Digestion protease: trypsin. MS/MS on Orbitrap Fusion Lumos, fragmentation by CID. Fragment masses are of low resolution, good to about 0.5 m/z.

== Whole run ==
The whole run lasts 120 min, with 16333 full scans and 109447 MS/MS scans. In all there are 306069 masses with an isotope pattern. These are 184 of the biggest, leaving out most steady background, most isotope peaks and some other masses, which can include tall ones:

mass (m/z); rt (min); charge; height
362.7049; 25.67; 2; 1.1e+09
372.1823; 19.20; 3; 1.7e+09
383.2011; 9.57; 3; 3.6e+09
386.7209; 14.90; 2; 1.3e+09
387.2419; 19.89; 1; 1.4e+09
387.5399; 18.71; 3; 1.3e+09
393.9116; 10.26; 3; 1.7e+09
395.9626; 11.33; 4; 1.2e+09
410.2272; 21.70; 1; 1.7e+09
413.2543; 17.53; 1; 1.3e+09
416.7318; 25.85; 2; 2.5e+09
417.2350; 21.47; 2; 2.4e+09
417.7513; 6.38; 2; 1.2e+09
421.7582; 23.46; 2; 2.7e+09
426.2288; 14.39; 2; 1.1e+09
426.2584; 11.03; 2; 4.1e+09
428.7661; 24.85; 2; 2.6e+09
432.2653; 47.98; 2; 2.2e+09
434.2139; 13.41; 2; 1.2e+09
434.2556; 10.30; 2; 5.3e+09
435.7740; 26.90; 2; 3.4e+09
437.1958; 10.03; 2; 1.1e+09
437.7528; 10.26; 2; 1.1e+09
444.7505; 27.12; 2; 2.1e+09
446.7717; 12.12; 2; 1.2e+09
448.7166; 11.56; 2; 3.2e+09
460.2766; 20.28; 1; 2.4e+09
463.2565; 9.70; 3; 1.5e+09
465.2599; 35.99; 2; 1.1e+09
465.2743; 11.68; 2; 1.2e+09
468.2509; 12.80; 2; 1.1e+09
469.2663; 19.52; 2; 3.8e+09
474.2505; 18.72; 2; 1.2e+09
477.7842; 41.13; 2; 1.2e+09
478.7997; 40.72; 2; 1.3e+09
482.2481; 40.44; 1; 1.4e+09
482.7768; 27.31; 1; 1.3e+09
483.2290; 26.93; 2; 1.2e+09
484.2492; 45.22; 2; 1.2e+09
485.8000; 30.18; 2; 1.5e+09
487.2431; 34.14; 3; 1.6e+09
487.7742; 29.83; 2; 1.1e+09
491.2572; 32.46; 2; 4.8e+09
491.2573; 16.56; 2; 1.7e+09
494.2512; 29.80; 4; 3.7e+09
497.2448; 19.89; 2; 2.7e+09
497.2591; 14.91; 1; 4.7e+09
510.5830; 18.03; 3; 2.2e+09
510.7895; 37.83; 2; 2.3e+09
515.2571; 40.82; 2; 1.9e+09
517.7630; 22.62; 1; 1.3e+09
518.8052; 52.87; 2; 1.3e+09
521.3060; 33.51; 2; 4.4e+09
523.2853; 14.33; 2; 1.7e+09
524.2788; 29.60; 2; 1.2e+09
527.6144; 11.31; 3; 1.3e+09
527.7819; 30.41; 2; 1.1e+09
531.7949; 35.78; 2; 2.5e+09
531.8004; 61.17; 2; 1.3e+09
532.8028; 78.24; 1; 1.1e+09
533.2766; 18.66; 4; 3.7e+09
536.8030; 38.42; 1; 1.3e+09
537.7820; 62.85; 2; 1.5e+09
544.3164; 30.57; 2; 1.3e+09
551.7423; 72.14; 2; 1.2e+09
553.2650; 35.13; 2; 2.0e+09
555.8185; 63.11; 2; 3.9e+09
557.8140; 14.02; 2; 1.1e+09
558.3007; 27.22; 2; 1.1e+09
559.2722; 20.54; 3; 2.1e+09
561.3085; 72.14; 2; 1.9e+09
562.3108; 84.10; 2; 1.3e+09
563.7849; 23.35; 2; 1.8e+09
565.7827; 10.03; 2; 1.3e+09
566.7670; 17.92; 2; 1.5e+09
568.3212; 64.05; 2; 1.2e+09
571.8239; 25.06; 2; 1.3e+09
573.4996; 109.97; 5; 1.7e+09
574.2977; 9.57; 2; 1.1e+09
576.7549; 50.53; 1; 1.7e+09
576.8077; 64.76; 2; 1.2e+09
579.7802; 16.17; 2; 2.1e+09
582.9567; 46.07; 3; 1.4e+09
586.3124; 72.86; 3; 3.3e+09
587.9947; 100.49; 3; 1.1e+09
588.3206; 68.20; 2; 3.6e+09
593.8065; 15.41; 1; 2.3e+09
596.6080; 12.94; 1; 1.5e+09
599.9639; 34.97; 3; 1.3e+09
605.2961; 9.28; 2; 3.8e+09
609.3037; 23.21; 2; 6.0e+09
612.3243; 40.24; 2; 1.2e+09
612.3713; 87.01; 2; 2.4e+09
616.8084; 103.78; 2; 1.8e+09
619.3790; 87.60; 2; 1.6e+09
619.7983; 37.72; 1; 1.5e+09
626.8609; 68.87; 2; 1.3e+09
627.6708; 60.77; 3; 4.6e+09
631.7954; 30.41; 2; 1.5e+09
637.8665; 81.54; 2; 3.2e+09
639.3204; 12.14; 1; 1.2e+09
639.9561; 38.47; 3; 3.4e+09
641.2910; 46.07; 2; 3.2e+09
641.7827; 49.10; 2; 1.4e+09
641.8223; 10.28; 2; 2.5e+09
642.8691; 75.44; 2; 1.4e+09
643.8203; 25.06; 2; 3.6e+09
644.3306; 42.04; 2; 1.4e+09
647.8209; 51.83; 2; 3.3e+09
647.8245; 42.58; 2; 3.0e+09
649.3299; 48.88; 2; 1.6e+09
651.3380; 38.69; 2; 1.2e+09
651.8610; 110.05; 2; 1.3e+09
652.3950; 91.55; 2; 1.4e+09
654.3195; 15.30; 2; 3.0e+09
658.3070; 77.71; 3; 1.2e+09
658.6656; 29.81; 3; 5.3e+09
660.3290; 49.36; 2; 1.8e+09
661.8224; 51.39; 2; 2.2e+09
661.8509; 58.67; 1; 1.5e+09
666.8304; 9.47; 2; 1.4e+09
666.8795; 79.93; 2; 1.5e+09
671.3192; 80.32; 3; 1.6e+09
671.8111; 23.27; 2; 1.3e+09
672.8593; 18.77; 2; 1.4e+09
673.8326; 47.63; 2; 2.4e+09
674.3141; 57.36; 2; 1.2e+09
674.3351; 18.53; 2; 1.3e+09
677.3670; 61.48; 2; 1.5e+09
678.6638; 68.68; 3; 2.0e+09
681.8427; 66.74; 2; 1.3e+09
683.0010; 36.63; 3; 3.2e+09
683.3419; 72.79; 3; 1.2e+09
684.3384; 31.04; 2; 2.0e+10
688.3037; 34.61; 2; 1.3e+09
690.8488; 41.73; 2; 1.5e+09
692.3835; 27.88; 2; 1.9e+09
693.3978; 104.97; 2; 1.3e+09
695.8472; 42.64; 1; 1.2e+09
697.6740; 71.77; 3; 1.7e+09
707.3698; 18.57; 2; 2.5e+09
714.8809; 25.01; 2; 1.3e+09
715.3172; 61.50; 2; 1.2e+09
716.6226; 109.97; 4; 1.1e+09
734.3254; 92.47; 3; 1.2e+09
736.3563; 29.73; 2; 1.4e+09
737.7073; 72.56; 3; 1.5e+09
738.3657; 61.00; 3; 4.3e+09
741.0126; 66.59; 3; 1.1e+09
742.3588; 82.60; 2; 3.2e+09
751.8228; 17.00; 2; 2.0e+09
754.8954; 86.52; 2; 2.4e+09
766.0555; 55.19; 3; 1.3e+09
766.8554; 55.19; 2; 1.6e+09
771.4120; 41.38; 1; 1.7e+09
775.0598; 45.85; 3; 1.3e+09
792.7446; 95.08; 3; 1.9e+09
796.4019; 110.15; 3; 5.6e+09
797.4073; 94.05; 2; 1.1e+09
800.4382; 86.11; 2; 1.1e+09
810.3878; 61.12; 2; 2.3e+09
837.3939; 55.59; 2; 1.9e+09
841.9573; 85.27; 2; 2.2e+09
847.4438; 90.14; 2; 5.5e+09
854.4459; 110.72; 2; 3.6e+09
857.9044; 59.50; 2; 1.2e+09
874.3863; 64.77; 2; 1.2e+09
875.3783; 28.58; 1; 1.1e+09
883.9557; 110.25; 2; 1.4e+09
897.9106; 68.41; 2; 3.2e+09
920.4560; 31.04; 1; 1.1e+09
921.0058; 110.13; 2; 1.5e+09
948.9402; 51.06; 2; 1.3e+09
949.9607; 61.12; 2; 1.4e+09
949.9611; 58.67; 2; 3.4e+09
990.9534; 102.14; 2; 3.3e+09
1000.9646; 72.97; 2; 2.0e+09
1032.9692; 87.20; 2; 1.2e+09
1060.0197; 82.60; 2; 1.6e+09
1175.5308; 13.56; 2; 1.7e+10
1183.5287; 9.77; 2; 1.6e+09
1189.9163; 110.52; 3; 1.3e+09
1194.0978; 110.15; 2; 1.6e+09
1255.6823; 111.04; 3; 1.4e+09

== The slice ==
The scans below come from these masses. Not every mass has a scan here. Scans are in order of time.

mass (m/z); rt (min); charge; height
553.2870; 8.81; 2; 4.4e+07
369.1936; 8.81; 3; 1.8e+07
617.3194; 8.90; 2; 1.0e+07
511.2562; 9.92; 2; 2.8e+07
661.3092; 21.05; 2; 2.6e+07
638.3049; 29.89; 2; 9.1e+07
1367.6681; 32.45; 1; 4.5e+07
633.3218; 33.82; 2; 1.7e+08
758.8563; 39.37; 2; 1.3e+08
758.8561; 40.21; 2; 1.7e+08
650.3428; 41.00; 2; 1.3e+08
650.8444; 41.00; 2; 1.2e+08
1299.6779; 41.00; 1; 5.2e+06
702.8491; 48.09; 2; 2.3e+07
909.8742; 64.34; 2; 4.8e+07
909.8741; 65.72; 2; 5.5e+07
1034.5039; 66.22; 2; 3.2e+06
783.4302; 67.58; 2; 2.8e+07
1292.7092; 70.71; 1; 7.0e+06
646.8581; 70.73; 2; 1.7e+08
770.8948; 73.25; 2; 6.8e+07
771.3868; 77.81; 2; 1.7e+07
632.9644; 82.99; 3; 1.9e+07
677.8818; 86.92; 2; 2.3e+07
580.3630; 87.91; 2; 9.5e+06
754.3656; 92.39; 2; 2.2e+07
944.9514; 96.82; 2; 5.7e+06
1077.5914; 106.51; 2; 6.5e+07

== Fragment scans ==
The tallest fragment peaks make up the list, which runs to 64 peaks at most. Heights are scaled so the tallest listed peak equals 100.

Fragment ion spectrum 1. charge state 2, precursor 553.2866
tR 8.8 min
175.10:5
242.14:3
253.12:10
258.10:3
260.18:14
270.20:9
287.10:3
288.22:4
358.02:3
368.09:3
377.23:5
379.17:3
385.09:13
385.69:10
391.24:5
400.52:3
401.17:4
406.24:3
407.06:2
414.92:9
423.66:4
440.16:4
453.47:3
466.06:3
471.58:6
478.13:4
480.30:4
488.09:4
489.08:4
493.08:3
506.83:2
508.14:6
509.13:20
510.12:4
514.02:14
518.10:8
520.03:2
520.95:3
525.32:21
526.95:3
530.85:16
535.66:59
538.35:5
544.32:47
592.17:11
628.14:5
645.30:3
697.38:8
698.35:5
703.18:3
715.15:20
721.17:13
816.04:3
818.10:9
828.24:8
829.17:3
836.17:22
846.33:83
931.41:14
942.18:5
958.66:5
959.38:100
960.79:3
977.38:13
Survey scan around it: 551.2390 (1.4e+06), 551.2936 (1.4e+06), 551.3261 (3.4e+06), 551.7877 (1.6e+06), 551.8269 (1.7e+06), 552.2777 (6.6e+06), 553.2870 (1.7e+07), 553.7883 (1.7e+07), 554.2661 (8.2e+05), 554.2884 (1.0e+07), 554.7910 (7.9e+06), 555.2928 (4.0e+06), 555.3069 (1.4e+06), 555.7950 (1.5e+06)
Best candidate: LRDENSMLK
How sure: 99%
Fragment matches:
mz,ion
253.12,b2-NH3
260.18,y2
270.20,b2
368.09,b3-NH3
385.09,b3
391.24,y3
478.13,y4
514.02,b4
544.32,precursor-H2O(2+)
592.17,y5
628.14,b5
697.38,b6-H2O
703.18,y6-H2O
715.15,b6
721.17,y6
828.24,b7-H2O
836.17,y7
846.33,b7
931.41,a8
959.38,b8

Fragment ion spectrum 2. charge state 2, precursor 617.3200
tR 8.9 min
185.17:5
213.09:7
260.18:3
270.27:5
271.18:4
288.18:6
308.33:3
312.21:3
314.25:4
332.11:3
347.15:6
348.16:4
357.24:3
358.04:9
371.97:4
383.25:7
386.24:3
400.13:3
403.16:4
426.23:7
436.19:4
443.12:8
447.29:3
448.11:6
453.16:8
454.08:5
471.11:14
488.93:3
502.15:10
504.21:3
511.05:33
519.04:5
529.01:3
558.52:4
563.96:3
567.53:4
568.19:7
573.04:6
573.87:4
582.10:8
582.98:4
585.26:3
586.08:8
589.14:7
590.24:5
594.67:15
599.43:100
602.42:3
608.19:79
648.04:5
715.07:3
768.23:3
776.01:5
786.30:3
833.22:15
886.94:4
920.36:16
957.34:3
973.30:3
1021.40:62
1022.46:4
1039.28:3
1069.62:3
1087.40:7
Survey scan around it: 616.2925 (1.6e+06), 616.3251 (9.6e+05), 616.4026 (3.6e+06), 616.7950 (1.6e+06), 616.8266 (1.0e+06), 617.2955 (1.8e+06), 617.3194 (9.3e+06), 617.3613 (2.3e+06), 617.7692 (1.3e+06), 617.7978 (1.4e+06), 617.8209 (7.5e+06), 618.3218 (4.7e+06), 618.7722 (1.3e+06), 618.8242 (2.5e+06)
Best candidate: VLTSGQEATAEK
How sure: 99%
Fragment matches:
mz,ion
213.09,b2
347.15,y3
448.11,y4
502.15,y5-NH3 or y10-H2O(2+)
511.05,y10(2+)
568.19,b6-H2O
608.19,precursor-H2O(2+)
768.23,b8-H2O
786.30,b8
833.22,y8
920.36,y9
1021.40,y10
1022.46,y10 13C
1087.40,b11

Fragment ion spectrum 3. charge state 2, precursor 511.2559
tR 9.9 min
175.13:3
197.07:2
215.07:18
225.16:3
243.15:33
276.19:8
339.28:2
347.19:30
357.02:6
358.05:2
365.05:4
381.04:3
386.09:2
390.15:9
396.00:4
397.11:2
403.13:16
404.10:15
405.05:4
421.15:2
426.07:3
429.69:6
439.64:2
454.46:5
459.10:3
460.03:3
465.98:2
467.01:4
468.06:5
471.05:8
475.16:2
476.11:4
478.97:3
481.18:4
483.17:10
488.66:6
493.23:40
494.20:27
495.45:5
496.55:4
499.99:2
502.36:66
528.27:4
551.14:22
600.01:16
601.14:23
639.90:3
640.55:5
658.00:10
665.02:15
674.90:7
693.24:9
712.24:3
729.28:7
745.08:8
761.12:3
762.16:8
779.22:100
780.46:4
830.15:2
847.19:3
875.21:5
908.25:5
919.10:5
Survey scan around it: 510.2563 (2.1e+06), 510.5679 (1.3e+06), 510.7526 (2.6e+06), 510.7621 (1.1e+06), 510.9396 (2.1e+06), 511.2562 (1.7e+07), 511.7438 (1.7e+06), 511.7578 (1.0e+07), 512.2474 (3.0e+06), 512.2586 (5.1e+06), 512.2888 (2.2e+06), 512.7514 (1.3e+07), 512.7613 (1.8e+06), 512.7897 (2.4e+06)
Best candidate: LENNGFATR
How sure: 99%
Fragment matches:
mz,ion
175.13,y1
215.07,a2
243.15,b2
347.19,y3
357.02,b3
390.15,y7(2+)
471.05,b4
476.11,y4-H2O
502.36,precursor-H2O(2+)
528.27,b5
551.14,y5
658.00,b6-NH3
665.02,y6
729.28,b7-NH3
779.22,y7
830.15,b8-NH3
847.19,b8
908.25,y8

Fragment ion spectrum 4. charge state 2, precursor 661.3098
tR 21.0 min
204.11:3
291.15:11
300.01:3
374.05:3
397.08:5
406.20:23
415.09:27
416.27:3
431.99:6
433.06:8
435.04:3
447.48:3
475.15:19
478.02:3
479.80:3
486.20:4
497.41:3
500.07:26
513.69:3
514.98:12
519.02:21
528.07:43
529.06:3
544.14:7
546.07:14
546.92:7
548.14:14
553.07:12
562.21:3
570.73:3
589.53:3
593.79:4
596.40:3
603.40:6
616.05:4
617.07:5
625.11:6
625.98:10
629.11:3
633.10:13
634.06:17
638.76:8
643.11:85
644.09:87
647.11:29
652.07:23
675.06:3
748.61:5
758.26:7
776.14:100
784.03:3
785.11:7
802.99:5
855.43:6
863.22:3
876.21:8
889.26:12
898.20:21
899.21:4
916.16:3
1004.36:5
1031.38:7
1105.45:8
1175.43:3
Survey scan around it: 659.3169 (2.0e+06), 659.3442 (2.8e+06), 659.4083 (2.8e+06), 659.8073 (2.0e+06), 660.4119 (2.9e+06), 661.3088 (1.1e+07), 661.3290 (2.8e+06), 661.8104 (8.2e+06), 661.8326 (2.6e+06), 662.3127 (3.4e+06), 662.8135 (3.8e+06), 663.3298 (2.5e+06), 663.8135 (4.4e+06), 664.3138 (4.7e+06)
Best candidate: ESTDIEQLDSGK
How sure: 99%
Fragment matches:
mz,ion
204.11,y2
291.15,y3
300.01,b3-H2O
406.20,y4
415.09,b4-H2O
416.27,b4-H2O 13C
433.06,b4
519.02,y5
528.07,b5-H2O
529.06,b5-H2O 13C
546.07,b5
546.92,b5 13C
553.07,y10(2+)
629.11,y6-H2O
647.11,y6
652.07,precursor-H2O(2+)
675.06,b6
758.26,y7-H2O
776.14,y7
785.11,b7-H2O
802.99,b7
889.26,y8
898.20,b8-H2O
916.16,b8
1004.36,y9
1031.38,b9
1105.45,y10

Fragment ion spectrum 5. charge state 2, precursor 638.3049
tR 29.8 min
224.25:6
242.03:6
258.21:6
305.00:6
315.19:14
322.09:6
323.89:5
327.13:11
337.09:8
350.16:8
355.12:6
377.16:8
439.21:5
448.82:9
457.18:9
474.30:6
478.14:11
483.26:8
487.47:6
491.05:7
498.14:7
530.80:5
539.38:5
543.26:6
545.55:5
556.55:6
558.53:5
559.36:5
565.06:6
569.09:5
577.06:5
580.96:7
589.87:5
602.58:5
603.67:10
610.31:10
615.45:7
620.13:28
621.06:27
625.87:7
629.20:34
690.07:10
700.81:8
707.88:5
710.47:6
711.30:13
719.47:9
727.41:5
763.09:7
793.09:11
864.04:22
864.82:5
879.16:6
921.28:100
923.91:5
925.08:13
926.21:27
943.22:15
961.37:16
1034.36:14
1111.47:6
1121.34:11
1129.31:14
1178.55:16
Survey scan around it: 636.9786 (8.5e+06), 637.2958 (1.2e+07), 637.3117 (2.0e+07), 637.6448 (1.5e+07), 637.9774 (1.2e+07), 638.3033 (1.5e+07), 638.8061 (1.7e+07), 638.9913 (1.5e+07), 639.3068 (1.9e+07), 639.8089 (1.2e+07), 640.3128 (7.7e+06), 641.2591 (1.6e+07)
Best candidate: PGSIGAC[+125.0477]SYPAK
How sure: 99%
Fragment matches:
mz,ion
242.03,b3
315.19,y3
327.13,a4
337.09,b4-H2O
355.12,b4
478.14,y4
483.26,b6
565.06,y5
589.87,y11(2+)
629.20,precursor-H2O(2+)
711.30,b7
793.09,y6
864.04,y7
921.28,y8
943.22,b9-H2O
961.37,b9
1034.36,y9
1111.47,b11-H2O
1121.34,y10
1129.31,b11
1178.55,y11

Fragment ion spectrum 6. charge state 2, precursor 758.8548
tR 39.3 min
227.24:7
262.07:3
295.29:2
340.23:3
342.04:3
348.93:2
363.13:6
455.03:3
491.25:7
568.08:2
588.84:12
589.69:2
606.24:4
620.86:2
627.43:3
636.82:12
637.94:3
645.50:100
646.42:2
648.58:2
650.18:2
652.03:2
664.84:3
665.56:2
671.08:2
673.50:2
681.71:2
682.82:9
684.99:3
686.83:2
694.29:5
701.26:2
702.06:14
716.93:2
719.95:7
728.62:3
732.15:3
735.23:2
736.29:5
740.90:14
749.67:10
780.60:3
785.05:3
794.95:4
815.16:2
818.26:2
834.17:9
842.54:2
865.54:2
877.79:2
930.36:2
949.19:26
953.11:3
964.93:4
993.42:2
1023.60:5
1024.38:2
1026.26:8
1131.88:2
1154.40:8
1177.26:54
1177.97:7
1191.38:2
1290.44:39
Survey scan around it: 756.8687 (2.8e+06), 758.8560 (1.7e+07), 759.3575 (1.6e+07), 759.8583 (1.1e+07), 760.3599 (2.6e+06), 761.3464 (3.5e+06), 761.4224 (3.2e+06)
Best candidate: ILIC[+125.0477]DNNDQTSR
How sure: 99%
Fragment matches:
mz,ion
227.24,b2
262.07,y2
340.23,b3
363.13,y3
491.25,y4
568.08,b4
606.24,y5
636.82,y10-H2O(2+)
645.50,y10(2+)
702.06,y11(2+) or y6-H2O
749.67,precursor-H2O(2+)
834.17,y7
949.19,y8
1026.26,b8
1154.40,b9
1177.26,y9
1290.44,y10

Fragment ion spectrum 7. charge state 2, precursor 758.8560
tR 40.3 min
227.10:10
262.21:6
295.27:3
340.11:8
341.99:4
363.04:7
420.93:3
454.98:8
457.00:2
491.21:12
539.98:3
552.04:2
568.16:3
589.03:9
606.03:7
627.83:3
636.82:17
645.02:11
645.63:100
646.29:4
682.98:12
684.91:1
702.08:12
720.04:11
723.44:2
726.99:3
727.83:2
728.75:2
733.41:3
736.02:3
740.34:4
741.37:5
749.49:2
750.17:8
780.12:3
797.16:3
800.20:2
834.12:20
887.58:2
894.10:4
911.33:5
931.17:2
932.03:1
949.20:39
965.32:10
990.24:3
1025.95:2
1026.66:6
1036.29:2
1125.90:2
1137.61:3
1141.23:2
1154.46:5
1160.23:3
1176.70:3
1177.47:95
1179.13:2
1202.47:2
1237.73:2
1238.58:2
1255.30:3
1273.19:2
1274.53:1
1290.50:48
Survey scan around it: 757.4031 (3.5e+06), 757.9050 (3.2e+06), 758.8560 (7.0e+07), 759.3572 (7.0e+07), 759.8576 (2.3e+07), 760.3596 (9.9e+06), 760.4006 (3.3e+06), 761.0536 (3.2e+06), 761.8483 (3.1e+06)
The same precursor as scan 6. Recurring here: scan 6's y3, y4, y5, y7, y8, y9, y10 and y10(2+).
Best candidate: ILIC[+125.0477]DNNDQTSR
How sure: 99%
Fragment matches:
mz,ion
227.10,b2
262.21,y2
340.11,b3
363.04,y3
491.21,y4
568.16,b4
589.03,y9(2+) or y5-NH3
606.03,y5
636.82,y10-H2O(2+)
645.63,y10(2+)
682.98,b5
702.08,y11(2+) or y6-H2O
720.04,y6
780.12,b6-NH3
797.16,b6
834.12,y7
911.33,b7
949.20,y8
1154.46,b9
1177.47,y9
1255.30,b10
1290.50,y10

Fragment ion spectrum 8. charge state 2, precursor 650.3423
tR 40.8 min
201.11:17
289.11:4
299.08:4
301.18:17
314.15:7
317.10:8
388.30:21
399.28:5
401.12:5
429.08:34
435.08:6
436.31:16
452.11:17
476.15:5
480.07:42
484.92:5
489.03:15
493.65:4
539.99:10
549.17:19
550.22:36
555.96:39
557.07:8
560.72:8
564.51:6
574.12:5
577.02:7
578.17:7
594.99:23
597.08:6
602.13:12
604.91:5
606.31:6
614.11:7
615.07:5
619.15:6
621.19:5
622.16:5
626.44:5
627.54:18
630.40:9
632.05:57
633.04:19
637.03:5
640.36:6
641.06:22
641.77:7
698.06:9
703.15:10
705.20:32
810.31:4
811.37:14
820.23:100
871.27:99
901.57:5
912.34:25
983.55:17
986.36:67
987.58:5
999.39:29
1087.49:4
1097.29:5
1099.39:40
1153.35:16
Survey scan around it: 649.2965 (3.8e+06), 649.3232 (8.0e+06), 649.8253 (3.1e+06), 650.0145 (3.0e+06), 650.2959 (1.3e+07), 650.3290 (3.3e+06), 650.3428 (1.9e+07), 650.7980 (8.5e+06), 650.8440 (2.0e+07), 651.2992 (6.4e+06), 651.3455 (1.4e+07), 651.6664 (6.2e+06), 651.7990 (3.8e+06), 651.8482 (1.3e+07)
Best candidate: AEIDPATLTSPGK
How sure: 99%
Fragment matches:
mz,ion
201.11,b2
301.18,y3
314.15,b3
401.12,a4
429.08,b4
436.31,y9(2+)
489.03,y5
493.65,y10(2+)
550.22,y11(2+)
597.08,b6
602.13,y6
641.06,precursor-H2O(2+)
698.06,b7
703.15,y7
811.37,b8
871.27,y9
912.34,b9
986.36,y10
999.39,b10
1099.39,y11
1153.35,b12

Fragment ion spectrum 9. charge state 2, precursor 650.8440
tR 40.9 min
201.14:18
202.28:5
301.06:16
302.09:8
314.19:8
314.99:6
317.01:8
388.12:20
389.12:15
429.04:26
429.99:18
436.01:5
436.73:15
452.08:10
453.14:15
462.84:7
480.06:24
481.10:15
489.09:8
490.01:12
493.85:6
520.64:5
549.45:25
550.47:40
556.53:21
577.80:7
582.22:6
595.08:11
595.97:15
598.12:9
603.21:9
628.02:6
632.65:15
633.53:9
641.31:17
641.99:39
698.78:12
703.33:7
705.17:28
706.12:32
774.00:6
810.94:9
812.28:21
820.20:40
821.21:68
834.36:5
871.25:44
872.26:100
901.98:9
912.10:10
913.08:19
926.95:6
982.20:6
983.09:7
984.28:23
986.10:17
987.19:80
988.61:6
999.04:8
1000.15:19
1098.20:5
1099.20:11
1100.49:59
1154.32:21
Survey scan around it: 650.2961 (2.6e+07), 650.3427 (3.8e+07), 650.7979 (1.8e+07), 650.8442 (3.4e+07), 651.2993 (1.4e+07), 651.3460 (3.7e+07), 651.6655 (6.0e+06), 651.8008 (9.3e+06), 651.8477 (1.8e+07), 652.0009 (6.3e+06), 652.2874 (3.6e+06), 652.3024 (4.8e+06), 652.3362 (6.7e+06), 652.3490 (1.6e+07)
Best candidate: AEIDPATLTSPGK isolated at M+1
How sure: 99%
Fragment matches:
mz,ion
201.14,b2
301.06,y3
314.19,b3
388.12,y4
429.04,b4
436.01,y9(2+)
489.09,y5
493.85,y10(2+)
550.47,y11(2+)
641.31,precursor-H2O(2+)
703.33,y7
871.25,y9

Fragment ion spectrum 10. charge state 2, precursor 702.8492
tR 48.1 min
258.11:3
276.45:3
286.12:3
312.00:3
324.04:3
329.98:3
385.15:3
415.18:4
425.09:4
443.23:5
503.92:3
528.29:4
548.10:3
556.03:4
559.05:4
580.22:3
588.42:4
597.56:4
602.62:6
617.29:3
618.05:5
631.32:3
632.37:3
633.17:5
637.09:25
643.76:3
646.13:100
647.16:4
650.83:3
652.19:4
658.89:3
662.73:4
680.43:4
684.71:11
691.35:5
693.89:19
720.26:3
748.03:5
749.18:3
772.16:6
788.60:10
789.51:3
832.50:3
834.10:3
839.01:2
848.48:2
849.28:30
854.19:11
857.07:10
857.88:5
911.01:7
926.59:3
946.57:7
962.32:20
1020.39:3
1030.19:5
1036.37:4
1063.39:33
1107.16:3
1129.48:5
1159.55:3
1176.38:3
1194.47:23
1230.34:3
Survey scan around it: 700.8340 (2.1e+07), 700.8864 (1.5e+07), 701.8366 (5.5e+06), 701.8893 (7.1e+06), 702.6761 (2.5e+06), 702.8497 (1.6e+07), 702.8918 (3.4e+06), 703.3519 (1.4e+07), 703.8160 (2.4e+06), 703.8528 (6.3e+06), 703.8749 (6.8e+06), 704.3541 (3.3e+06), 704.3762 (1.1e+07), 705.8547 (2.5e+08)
Best candidate: IPMTLTDEEVEK
How sure: 99%
Fragment matches:
mz,ion
258.11,y2-H2O
324.04,b3-H2O
415.18,a4
443.23,b4
528.29,a5
633.17,y5
637.09,y11-H2O(2+)
646.13,y11(2+)
693.89,precursor-H2O(2+)
849.28,y7
962.32,y8
1063.39,y9
1129.48,b10
1176.38,y10-H2O
1194.47,y10

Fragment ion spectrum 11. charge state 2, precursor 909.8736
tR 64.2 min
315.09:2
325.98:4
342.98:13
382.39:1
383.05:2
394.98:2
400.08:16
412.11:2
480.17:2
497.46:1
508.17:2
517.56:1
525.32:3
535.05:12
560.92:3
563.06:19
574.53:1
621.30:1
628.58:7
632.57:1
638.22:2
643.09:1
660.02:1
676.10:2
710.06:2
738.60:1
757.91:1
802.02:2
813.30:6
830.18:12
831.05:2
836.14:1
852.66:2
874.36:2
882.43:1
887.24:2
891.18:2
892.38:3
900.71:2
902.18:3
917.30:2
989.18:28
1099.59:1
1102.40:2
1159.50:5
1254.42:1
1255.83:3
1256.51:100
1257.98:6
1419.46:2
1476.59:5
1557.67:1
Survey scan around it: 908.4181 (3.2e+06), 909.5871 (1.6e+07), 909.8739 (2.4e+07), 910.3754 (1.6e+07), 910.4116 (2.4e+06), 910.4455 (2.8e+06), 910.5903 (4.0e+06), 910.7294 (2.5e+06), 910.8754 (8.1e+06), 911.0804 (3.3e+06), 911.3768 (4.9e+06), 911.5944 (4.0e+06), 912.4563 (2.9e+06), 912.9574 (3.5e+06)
Best candidate: NC[+125.0477]GYPGISPEDC[+125.0477]ASR
How sure: 99%
Fragment matches:
mz,ion
325.98,b2-NH3
342.98,b2
400.08,b3
535.05,a4
560.92,y4
563.06,b4
628.58,y11(2+)
710.06,y12(2+)
813.30,b7-NH3
830.18,b7
831.05,b7 13C
852.66,y14(2+)
900.71,precursor-H2O(2+)
902.18,y7
989.18,y8
1159.50,y10
1256.51,y11
1476.59,y13

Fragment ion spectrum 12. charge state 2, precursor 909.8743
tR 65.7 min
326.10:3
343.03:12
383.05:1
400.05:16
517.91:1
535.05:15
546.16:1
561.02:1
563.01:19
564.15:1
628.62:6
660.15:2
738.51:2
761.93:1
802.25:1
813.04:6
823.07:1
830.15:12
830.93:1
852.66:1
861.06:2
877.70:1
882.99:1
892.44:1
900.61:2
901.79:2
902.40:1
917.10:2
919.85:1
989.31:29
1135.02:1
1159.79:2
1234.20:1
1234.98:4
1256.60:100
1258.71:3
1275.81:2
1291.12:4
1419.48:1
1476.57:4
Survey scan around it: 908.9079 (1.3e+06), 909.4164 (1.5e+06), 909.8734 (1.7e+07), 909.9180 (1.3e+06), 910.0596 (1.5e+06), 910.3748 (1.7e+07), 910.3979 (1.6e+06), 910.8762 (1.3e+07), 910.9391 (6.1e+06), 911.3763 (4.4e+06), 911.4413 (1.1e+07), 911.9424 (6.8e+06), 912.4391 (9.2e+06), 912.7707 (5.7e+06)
The same precursor as scan 11. The peaks in common include scan 11's b2, b3, b4, b7, y8, y11, y11(2+) and y13.
Best candidate: NC[+125.0477]GYPGISPEDC[+125.0477]ASR
How sure: 99%
Fragment matches:
mz,ion
326.10,b2-NH3
343.03,b2
400.05,b3
535.05,a4
563.01,b4
564.15,b4 13C
628.62,y11(2+)
813.04,b7-NH3
830.15,b7
989.31,y8
1256.60,y11
1258.71,b11
1476.57,y13

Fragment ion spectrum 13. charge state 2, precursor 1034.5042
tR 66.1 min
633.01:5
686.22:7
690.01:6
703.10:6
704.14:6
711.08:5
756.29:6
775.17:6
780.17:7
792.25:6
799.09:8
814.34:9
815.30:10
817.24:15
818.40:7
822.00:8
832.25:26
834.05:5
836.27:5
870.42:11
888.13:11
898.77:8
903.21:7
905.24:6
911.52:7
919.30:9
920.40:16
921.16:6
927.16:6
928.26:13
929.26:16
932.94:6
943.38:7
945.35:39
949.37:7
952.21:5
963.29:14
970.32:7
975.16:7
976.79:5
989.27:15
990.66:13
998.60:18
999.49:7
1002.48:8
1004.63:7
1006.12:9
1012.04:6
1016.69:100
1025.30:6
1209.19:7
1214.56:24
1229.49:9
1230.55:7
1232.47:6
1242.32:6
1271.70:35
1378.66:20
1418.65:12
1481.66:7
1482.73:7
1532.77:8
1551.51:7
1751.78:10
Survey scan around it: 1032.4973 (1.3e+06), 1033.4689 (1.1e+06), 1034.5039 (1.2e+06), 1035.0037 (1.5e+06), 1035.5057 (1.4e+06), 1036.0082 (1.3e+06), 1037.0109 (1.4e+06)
Best candidate: GITYTNFGPGMSMGHTVAVK
How sure: 99%
Fragment matches:
mz,ion
817.24,y16(2+)
836.27,b8-H2O
898.77,y17(2+)
911.52,y9-H2O
949.37,y18(2+)
1006.12,y19(2+)
1214.56,y12
1271.70,y13
1418.65,y14
1532.77,y15
1551.51,b15
1751.78,b17

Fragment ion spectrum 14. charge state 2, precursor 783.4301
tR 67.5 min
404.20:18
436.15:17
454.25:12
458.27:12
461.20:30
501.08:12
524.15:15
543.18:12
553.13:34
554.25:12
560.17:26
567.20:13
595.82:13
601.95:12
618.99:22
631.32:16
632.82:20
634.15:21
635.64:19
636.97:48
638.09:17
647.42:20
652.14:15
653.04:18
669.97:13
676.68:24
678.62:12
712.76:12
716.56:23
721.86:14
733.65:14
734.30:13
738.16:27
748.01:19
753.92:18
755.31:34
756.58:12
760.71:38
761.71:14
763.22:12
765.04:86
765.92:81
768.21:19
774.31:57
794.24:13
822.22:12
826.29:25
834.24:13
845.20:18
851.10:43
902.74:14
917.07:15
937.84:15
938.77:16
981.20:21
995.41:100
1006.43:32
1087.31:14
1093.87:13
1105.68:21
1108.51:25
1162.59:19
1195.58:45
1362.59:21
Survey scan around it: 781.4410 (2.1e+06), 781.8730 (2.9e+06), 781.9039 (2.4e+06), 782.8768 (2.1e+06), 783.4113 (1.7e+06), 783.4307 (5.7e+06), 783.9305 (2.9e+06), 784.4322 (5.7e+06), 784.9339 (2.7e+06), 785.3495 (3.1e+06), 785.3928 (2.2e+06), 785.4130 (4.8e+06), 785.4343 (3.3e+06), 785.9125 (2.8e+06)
Best candidate: GTLVSIGSGYAVGTVGK
How sure: 99%
Fragment matches:
mz,ion
404.20,y4
458.27,b5
461.20,y5
543.18,y6-NH3 or a6
560.17,y6
631.32,y7
755.31,y16(2+)
774.31,precursor-H2O(2+)
794.24,y8
995.41,y11
1006.43,b11
1108.51,y12
1162.59,b13
1195.58,y13
1362.59,b15

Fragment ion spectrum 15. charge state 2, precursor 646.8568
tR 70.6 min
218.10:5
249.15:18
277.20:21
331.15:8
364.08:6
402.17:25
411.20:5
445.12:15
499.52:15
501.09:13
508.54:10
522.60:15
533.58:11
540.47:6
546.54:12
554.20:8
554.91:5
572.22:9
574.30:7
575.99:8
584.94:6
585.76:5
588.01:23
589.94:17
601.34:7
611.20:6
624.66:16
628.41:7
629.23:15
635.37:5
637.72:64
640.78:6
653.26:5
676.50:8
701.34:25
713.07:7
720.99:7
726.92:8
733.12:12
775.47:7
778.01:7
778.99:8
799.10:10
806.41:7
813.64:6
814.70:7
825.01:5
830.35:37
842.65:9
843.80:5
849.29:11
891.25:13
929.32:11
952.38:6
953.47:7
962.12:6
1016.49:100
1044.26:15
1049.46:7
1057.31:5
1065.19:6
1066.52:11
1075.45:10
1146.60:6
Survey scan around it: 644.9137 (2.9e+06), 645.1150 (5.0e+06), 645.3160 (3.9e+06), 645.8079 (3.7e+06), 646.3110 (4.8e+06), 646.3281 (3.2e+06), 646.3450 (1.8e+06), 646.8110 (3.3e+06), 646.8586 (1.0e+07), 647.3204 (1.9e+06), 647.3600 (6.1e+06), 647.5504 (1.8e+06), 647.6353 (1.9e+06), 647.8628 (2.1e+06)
Best candidate: LYSVEEAVALAK
How sure: 99%
Fragment matches:
mz,ion
218.10,y2
249.15,a2
277.20,b2
331.15,y3
364.08,b3
402.17,y4
445.12,b4-H2O
572.22,y6
574.30,b5-H2O
637.72,precursor-H2O(2+)
701.34,y7
830.35,y8
891.25,b8
929.32,y9
1016.49,y10
1075.45,b10
1146.60,b11

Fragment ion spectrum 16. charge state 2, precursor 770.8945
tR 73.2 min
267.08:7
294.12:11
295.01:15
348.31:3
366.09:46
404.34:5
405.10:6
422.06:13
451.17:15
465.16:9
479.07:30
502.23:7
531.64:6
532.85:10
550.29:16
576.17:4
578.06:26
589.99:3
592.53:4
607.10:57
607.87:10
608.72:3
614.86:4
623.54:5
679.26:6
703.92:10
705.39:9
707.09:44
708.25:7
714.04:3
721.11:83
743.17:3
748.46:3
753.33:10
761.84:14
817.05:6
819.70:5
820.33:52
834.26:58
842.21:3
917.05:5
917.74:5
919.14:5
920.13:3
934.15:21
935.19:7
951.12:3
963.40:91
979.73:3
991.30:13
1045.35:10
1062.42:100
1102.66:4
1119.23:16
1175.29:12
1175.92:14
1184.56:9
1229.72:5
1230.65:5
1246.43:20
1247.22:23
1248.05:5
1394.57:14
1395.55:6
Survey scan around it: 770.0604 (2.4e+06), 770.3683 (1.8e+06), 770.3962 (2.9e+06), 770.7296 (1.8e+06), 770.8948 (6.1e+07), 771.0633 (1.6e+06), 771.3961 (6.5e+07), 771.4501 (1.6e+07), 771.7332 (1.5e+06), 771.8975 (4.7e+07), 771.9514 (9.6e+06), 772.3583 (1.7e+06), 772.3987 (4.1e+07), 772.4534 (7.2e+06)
Best candidate: MYAIVEINGQQFK
How sure: 99%
Fragment matches:
mz,ion
267.08,a2
294.12,y2
295.01,b2
366.09,b3
405.10,y3-NH3
422.06,y3
451.17,a4
479.07,b4
531.64,y9(2+)
550.29,y4
578.06,b5
589.99,y5-NH3
607.10,y5
679.26,a6
705.39,y12(2+)
707.09,b6
708.25,b6 13C
721.11,y6
761.84,precursor-H2O(2+)
820.33,b7
834.26,y7
934.15,b8
935.19,b8 13C
963.40,y8
991.30,b9
1045.35,y9-NH3
1062.42,y9
1119.23,b10
1175.29,y10
1246.43,y11
1247.22,b11
1248.05,b11 13C
1394.57,b12
1395.55,b12 13C

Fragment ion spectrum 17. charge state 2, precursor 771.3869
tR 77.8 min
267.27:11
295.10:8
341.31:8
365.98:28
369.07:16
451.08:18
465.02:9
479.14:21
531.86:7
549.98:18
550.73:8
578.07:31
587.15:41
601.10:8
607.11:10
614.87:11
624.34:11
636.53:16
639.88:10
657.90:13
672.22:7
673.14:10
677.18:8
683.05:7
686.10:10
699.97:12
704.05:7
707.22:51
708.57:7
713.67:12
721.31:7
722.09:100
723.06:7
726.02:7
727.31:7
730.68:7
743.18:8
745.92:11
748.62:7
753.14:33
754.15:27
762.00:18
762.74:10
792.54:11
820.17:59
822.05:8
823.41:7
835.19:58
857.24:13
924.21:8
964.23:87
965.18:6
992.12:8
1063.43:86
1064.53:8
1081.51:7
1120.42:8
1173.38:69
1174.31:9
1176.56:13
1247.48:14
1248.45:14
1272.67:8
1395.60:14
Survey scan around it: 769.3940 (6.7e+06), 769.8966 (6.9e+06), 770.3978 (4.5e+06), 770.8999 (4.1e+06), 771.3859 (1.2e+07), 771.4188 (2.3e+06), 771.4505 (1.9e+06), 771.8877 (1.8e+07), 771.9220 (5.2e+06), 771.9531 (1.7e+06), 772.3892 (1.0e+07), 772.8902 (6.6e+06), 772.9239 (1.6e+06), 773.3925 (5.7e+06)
Relative to scan 16, this peptide measures about 0.98 Da heavier. The peaks in common include that scan's b2, b3, b4, b5, b6, b7 and y5.
Best candidate: MYAIVEIN[+0.9840]GQQFK
How sure: 98%
Fragment matches:
mz,ion
295.10,b2
365.98,b3
451.08,a4
479.14,b4
549.98,y4 or a5
578.07,b5
607.11,y5
624.34,y11(2+)
704.05,y6-H2O
707.22,b6
722.09,y6
723.06,y6 13C
820.17,b7
835.19,y7
964.23,y8
965.18,y8 13C
992.12,b9
1063.43,y9
1064.53,y9 13C
1120.42,b10
1176.56,y10
1247.48,y11
1395.60,b12

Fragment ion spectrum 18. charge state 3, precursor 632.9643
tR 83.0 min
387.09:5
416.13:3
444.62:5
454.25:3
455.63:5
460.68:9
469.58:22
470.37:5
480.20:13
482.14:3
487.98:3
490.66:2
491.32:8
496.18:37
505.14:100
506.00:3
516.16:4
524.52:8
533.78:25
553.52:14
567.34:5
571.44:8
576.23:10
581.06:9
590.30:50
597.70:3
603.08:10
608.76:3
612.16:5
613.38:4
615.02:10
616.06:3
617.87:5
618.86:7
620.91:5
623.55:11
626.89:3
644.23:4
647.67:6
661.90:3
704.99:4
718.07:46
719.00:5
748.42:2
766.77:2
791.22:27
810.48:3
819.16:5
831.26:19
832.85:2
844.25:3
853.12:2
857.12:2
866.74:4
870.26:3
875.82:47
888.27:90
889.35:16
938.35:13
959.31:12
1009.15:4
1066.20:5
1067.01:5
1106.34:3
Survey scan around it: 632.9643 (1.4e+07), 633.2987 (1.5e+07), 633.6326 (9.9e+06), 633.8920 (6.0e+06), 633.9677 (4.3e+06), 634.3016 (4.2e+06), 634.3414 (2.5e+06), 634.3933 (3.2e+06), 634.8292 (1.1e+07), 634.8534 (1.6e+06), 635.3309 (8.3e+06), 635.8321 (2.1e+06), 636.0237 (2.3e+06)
Best candidate: RAFEGTEFAGLDDC[+125.0477]LK
How sure: 99%
Fragment matches:
mz,ion
460.68,b8-H2O(2+)
469.58,b8(2+)
480.20,y8(2+)
496.18,b9-H2O(2+)
505.14,b9(2+)
533.78,b10(2+)
553.52,y9(2+)
590.30,b11(2+)
603.08,y4
644.23,b6-H2O
647.67,b12(2+)
718.07,y5
719.00,y5 13C
791.22,b7
831.26,y6
870.26,y7-H2O
875.82,b15(2+)
888.27,y7
889.35,y7 13C
938.35,b8
959.31,y8
1106.34,y9

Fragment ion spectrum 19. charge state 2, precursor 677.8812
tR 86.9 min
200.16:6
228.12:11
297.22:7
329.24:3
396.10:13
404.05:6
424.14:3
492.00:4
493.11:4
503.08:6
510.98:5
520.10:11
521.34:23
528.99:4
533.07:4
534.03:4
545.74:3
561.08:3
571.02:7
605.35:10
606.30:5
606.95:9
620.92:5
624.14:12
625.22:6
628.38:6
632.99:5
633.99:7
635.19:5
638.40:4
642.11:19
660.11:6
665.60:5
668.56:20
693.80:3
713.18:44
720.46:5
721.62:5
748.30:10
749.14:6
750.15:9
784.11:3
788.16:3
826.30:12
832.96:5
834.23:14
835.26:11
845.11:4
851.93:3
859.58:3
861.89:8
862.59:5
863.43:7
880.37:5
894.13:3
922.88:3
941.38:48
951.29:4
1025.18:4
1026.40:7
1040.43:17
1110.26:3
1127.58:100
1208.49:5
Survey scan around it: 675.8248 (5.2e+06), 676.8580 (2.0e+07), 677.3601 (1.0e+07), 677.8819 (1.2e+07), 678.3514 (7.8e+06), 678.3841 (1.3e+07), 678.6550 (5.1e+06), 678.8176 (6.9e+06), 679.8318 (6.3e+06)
Best candidate: NISVDIPIVADAK
How sure: 99%
Fragment matches:
mz,ion
228.12,b2
396.10,b4-H2O
404.05,y4
503.08,y5
510.98,b5-H2O
528.99,b5
624.14,b6-H2O
642.11,b6
668.56,precursor-H2O(2+)
713.18,y7
826.30,y8
834.23,b8-H2O
941.38,y9
951.29,b9
1040.43,y10
1127.58,y11
1208.49,b12

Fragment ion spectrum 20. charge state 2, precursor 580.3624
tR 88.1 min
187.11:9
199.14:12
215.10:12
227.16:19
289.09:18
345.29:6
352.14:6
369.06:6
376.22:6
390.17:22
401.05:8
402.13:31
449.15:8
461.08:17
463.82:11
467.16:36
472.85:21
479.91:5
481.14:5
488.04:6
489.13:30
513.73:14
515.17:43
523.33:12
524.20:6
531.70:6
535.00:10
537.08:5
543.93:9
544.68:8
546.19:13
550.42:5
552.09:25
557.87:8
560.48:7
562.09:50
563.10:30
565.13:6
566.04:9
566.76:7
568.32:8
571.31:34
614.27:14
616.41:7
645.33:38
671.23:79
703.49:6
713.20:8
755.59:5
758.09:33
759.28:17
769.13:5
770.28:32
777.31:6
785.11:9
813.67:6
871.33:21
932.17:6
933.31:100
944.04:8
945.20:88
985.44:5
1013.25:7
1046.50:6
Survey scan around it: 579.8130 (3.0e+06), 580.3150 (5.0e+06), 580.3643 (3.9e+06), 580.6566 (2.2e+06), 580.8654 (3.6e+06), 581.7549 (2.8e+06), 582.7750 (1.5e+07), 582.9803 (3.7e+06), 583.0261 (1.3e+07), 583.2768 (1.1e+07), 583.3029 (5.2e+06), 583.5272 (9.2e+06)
Best candidate: ILYVGVLLNR
How sure: 99%
Fragment matches:
mz,ion
199.14,a2
227.16,b2
289.09,y2
390.17,b3
402.13,y3
461.08,a4
467.16,y8(2+)
489.13,b4
515.17,y4
546.19,b5
571.31,precursor-H2O(2+)
614.27,y5
645.33,b6
671.23,y6
758.09,b7
759.28,b7 13C
770.28,y7
871.33,b8
933.31,y8
985.44,b9
1046.50,y9

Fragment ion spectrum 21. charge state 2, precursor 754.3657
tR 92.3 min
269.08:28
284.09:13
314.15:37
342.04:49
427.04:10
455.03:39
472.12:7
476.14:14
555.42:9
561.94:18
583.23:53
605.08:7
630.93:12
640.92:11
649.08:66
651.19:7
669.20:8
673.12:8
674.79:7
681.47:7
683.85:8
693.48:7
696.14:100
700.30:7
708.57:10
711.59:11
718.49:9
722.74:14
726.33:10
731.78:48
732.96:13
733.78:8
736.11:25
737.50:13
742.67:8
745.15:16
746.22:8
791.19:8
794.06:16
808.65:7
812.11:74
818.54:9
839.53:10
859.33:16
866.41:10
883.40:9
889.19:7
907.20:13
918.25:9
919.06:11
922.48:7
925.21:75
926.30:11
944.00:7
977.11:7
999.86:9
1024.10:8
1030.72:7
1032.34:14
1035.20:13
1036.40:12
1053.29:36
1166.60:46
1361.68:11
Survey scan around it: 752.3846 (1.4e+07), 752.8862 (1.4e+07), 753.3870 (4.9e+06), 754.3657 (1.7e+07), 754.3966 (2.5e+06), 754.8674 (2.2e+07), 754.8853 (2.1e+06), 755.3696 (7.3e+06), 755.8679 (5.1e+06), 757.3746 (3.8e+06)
Best candidate: C[+125.0477]ILQLYSYDHK
How sure: 99%
Fragment matches:
mz,ion
284.09,y2
314.15,a2
342.04,b2
427.04,a3
455.03,b3
561.94,y4
583.23,b4
649.08,y5
696.14,b5
745.15,precursor-H2O(2+)
794.06,y6-H2O
812.11,y6
859.33,b6
907.20,y7-H2O
918.25,a7
925.21,y7
926.30,y7 13C
1053.29,y8
1166.60,y9
1361.68,b10

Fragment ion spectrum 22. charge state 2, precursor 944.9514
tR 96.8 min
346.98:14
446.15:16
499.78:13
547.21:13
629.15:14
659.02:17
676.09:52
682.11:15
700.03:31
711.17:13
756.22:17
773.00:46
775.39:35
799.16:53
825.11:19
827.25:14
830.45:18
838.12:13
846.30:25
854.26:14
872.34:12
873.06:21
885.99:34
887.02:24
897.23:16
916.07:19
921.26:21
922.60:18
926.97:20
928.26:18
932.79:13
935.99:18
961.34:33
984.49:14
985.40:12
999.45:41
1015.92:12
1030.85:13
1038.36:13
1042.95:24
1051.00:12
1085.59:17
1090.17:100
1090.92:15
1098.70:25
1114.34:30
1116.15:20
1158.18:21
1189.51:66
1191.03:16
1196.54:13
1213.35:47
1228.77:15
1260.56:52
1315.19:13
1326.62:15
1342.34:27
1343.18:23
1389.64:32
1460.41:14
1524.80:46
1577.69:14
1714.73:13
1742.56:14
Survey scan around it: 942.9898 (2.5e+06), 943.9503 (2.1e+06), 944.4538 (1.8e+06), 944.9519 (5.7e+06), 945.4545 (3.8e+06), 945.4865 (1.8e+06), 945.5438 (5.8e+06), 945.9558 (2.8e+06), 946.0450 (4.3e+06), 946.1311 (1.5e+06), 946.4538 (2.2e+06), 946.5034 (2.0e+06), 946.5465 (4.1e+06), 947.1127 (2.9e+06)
Best candidate: VEEAAEAVEDAVETVAEK
How sure: 99%
Fragment matches:
mz,ion
346.98,y3
446.15,y4
547.21,y5
629.15,b6
676.09,y6
682.11,b7-H2O
700.03,b7
775.39,y7
799.16,b8
846.30,y8
928.26,b9
935.99,precursor-H2O(2+)
961.34,y9
1090.17,y10
1114.34,b11
1189.51,y11
1213.35,b12
1260.56,y12
1342.34,b13
1343.18,b13 13C
1389.64,y13
1460.41,y14
1742.56,b17

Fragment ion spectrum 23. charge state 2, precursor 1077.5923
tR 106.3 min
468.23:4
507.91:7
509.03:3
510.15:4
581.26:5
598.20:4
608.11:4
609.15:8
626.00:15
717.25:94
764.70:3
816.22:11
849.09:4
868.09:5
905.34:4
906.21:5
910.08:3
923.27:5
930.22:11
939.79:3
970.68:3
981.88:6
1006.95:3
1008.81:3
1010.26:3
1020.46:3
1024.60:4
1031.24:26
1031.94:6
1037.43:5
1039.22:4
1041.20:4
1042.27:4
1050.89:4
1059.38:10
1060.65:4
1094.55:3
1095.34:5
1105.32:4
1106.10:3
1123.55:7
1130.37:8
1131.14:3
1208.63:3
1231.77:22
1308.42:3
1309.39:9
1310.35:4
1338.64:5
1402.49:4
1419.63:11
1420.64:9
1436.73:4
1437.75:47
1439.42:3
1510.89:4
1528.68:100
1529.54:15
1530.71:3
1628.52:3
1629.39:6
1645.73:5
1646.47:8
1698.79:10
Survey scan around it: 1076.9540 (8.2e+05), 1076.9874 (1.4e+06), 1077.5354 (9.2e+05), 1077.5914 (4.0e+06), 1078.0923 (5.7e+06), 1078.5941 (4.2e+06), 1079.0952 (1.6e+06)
Best candidate: VNELGLPSLTVTNVPGSTLSR
How sure: 99%
Fragment matches:
mz,ion
598.20,a6
608.11,b6-H2O
609.15,b6-NH3
626.00,b6
717.25,y7
816.22,y8
905.34,b9-H2O
923.27,b9
930.22,y9
1024.60,b10
1031.24,y10
1123.55,b11
1130.37,y11
1231.77,y12
1338.64,b13
1419.63,b14-H2O
1437.75,b14
1528.68,y15
1529.54,y15 13C
1698.79,y17

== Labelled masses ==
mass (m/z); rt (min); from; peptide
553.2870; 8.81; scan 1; LRDENSMLK
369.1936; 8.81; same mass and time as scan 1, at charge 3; LRDENSMLK
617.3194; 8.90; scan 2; VLTSGQEATAEK
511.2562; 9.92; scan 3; LENNGFATR
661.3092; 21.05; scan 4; ESTDIEQLDSGK
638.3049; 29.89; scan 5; PGSIGAC[+125.0477]SYPAK
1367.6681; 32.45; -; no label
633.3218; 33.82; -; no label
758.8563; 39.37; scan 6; ILIC[+125.0477]DNNDQTSR
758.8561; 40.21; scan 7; ILIC[+125.0477]DNNDQTSR
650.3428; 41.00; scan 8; AEIDPATLTSPGK
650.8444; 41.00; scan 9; AEIDPATLTSPGK isolated at M+1
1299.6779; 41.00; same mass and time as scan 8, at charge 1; AEIDPATLTSPGK
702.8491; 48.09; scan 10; IPMTLTDEEVEK
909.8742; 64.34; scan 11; NC[+125.0477]GYPGISPEDC[+125.0477]ASR
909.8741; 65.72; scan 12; NC[+125.0477]GYPGISPEDC[+125.0477]ASR
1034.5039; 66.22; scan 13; GITYTNFGPGMSMGHTVAVK
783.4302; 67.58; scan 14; GTLVSIGSGYAVGTVGK
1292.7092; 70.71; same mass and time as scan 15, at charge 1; LYSVEEAVALAK
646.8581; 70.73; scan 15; LYSVEEAVALAK
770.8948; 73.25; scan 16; MYAIVEINGQQFK
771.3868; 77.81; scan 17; MYAIVEIN[+0.9840]GQQFK
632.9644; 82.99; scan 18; RAFEGTEFAGLDDC[+125.0477]LK
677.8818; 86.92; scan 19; NISVDIPIVADAK
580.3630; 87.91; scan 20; ILYVGVLLNR
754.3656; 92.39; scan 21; C[+125.0477]ILQLYSYDHK
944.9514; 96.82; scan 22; VEEAAEAVEDAVETVAEK
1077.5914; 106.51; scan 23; VNELGLPSLTVTNVPGSTLSR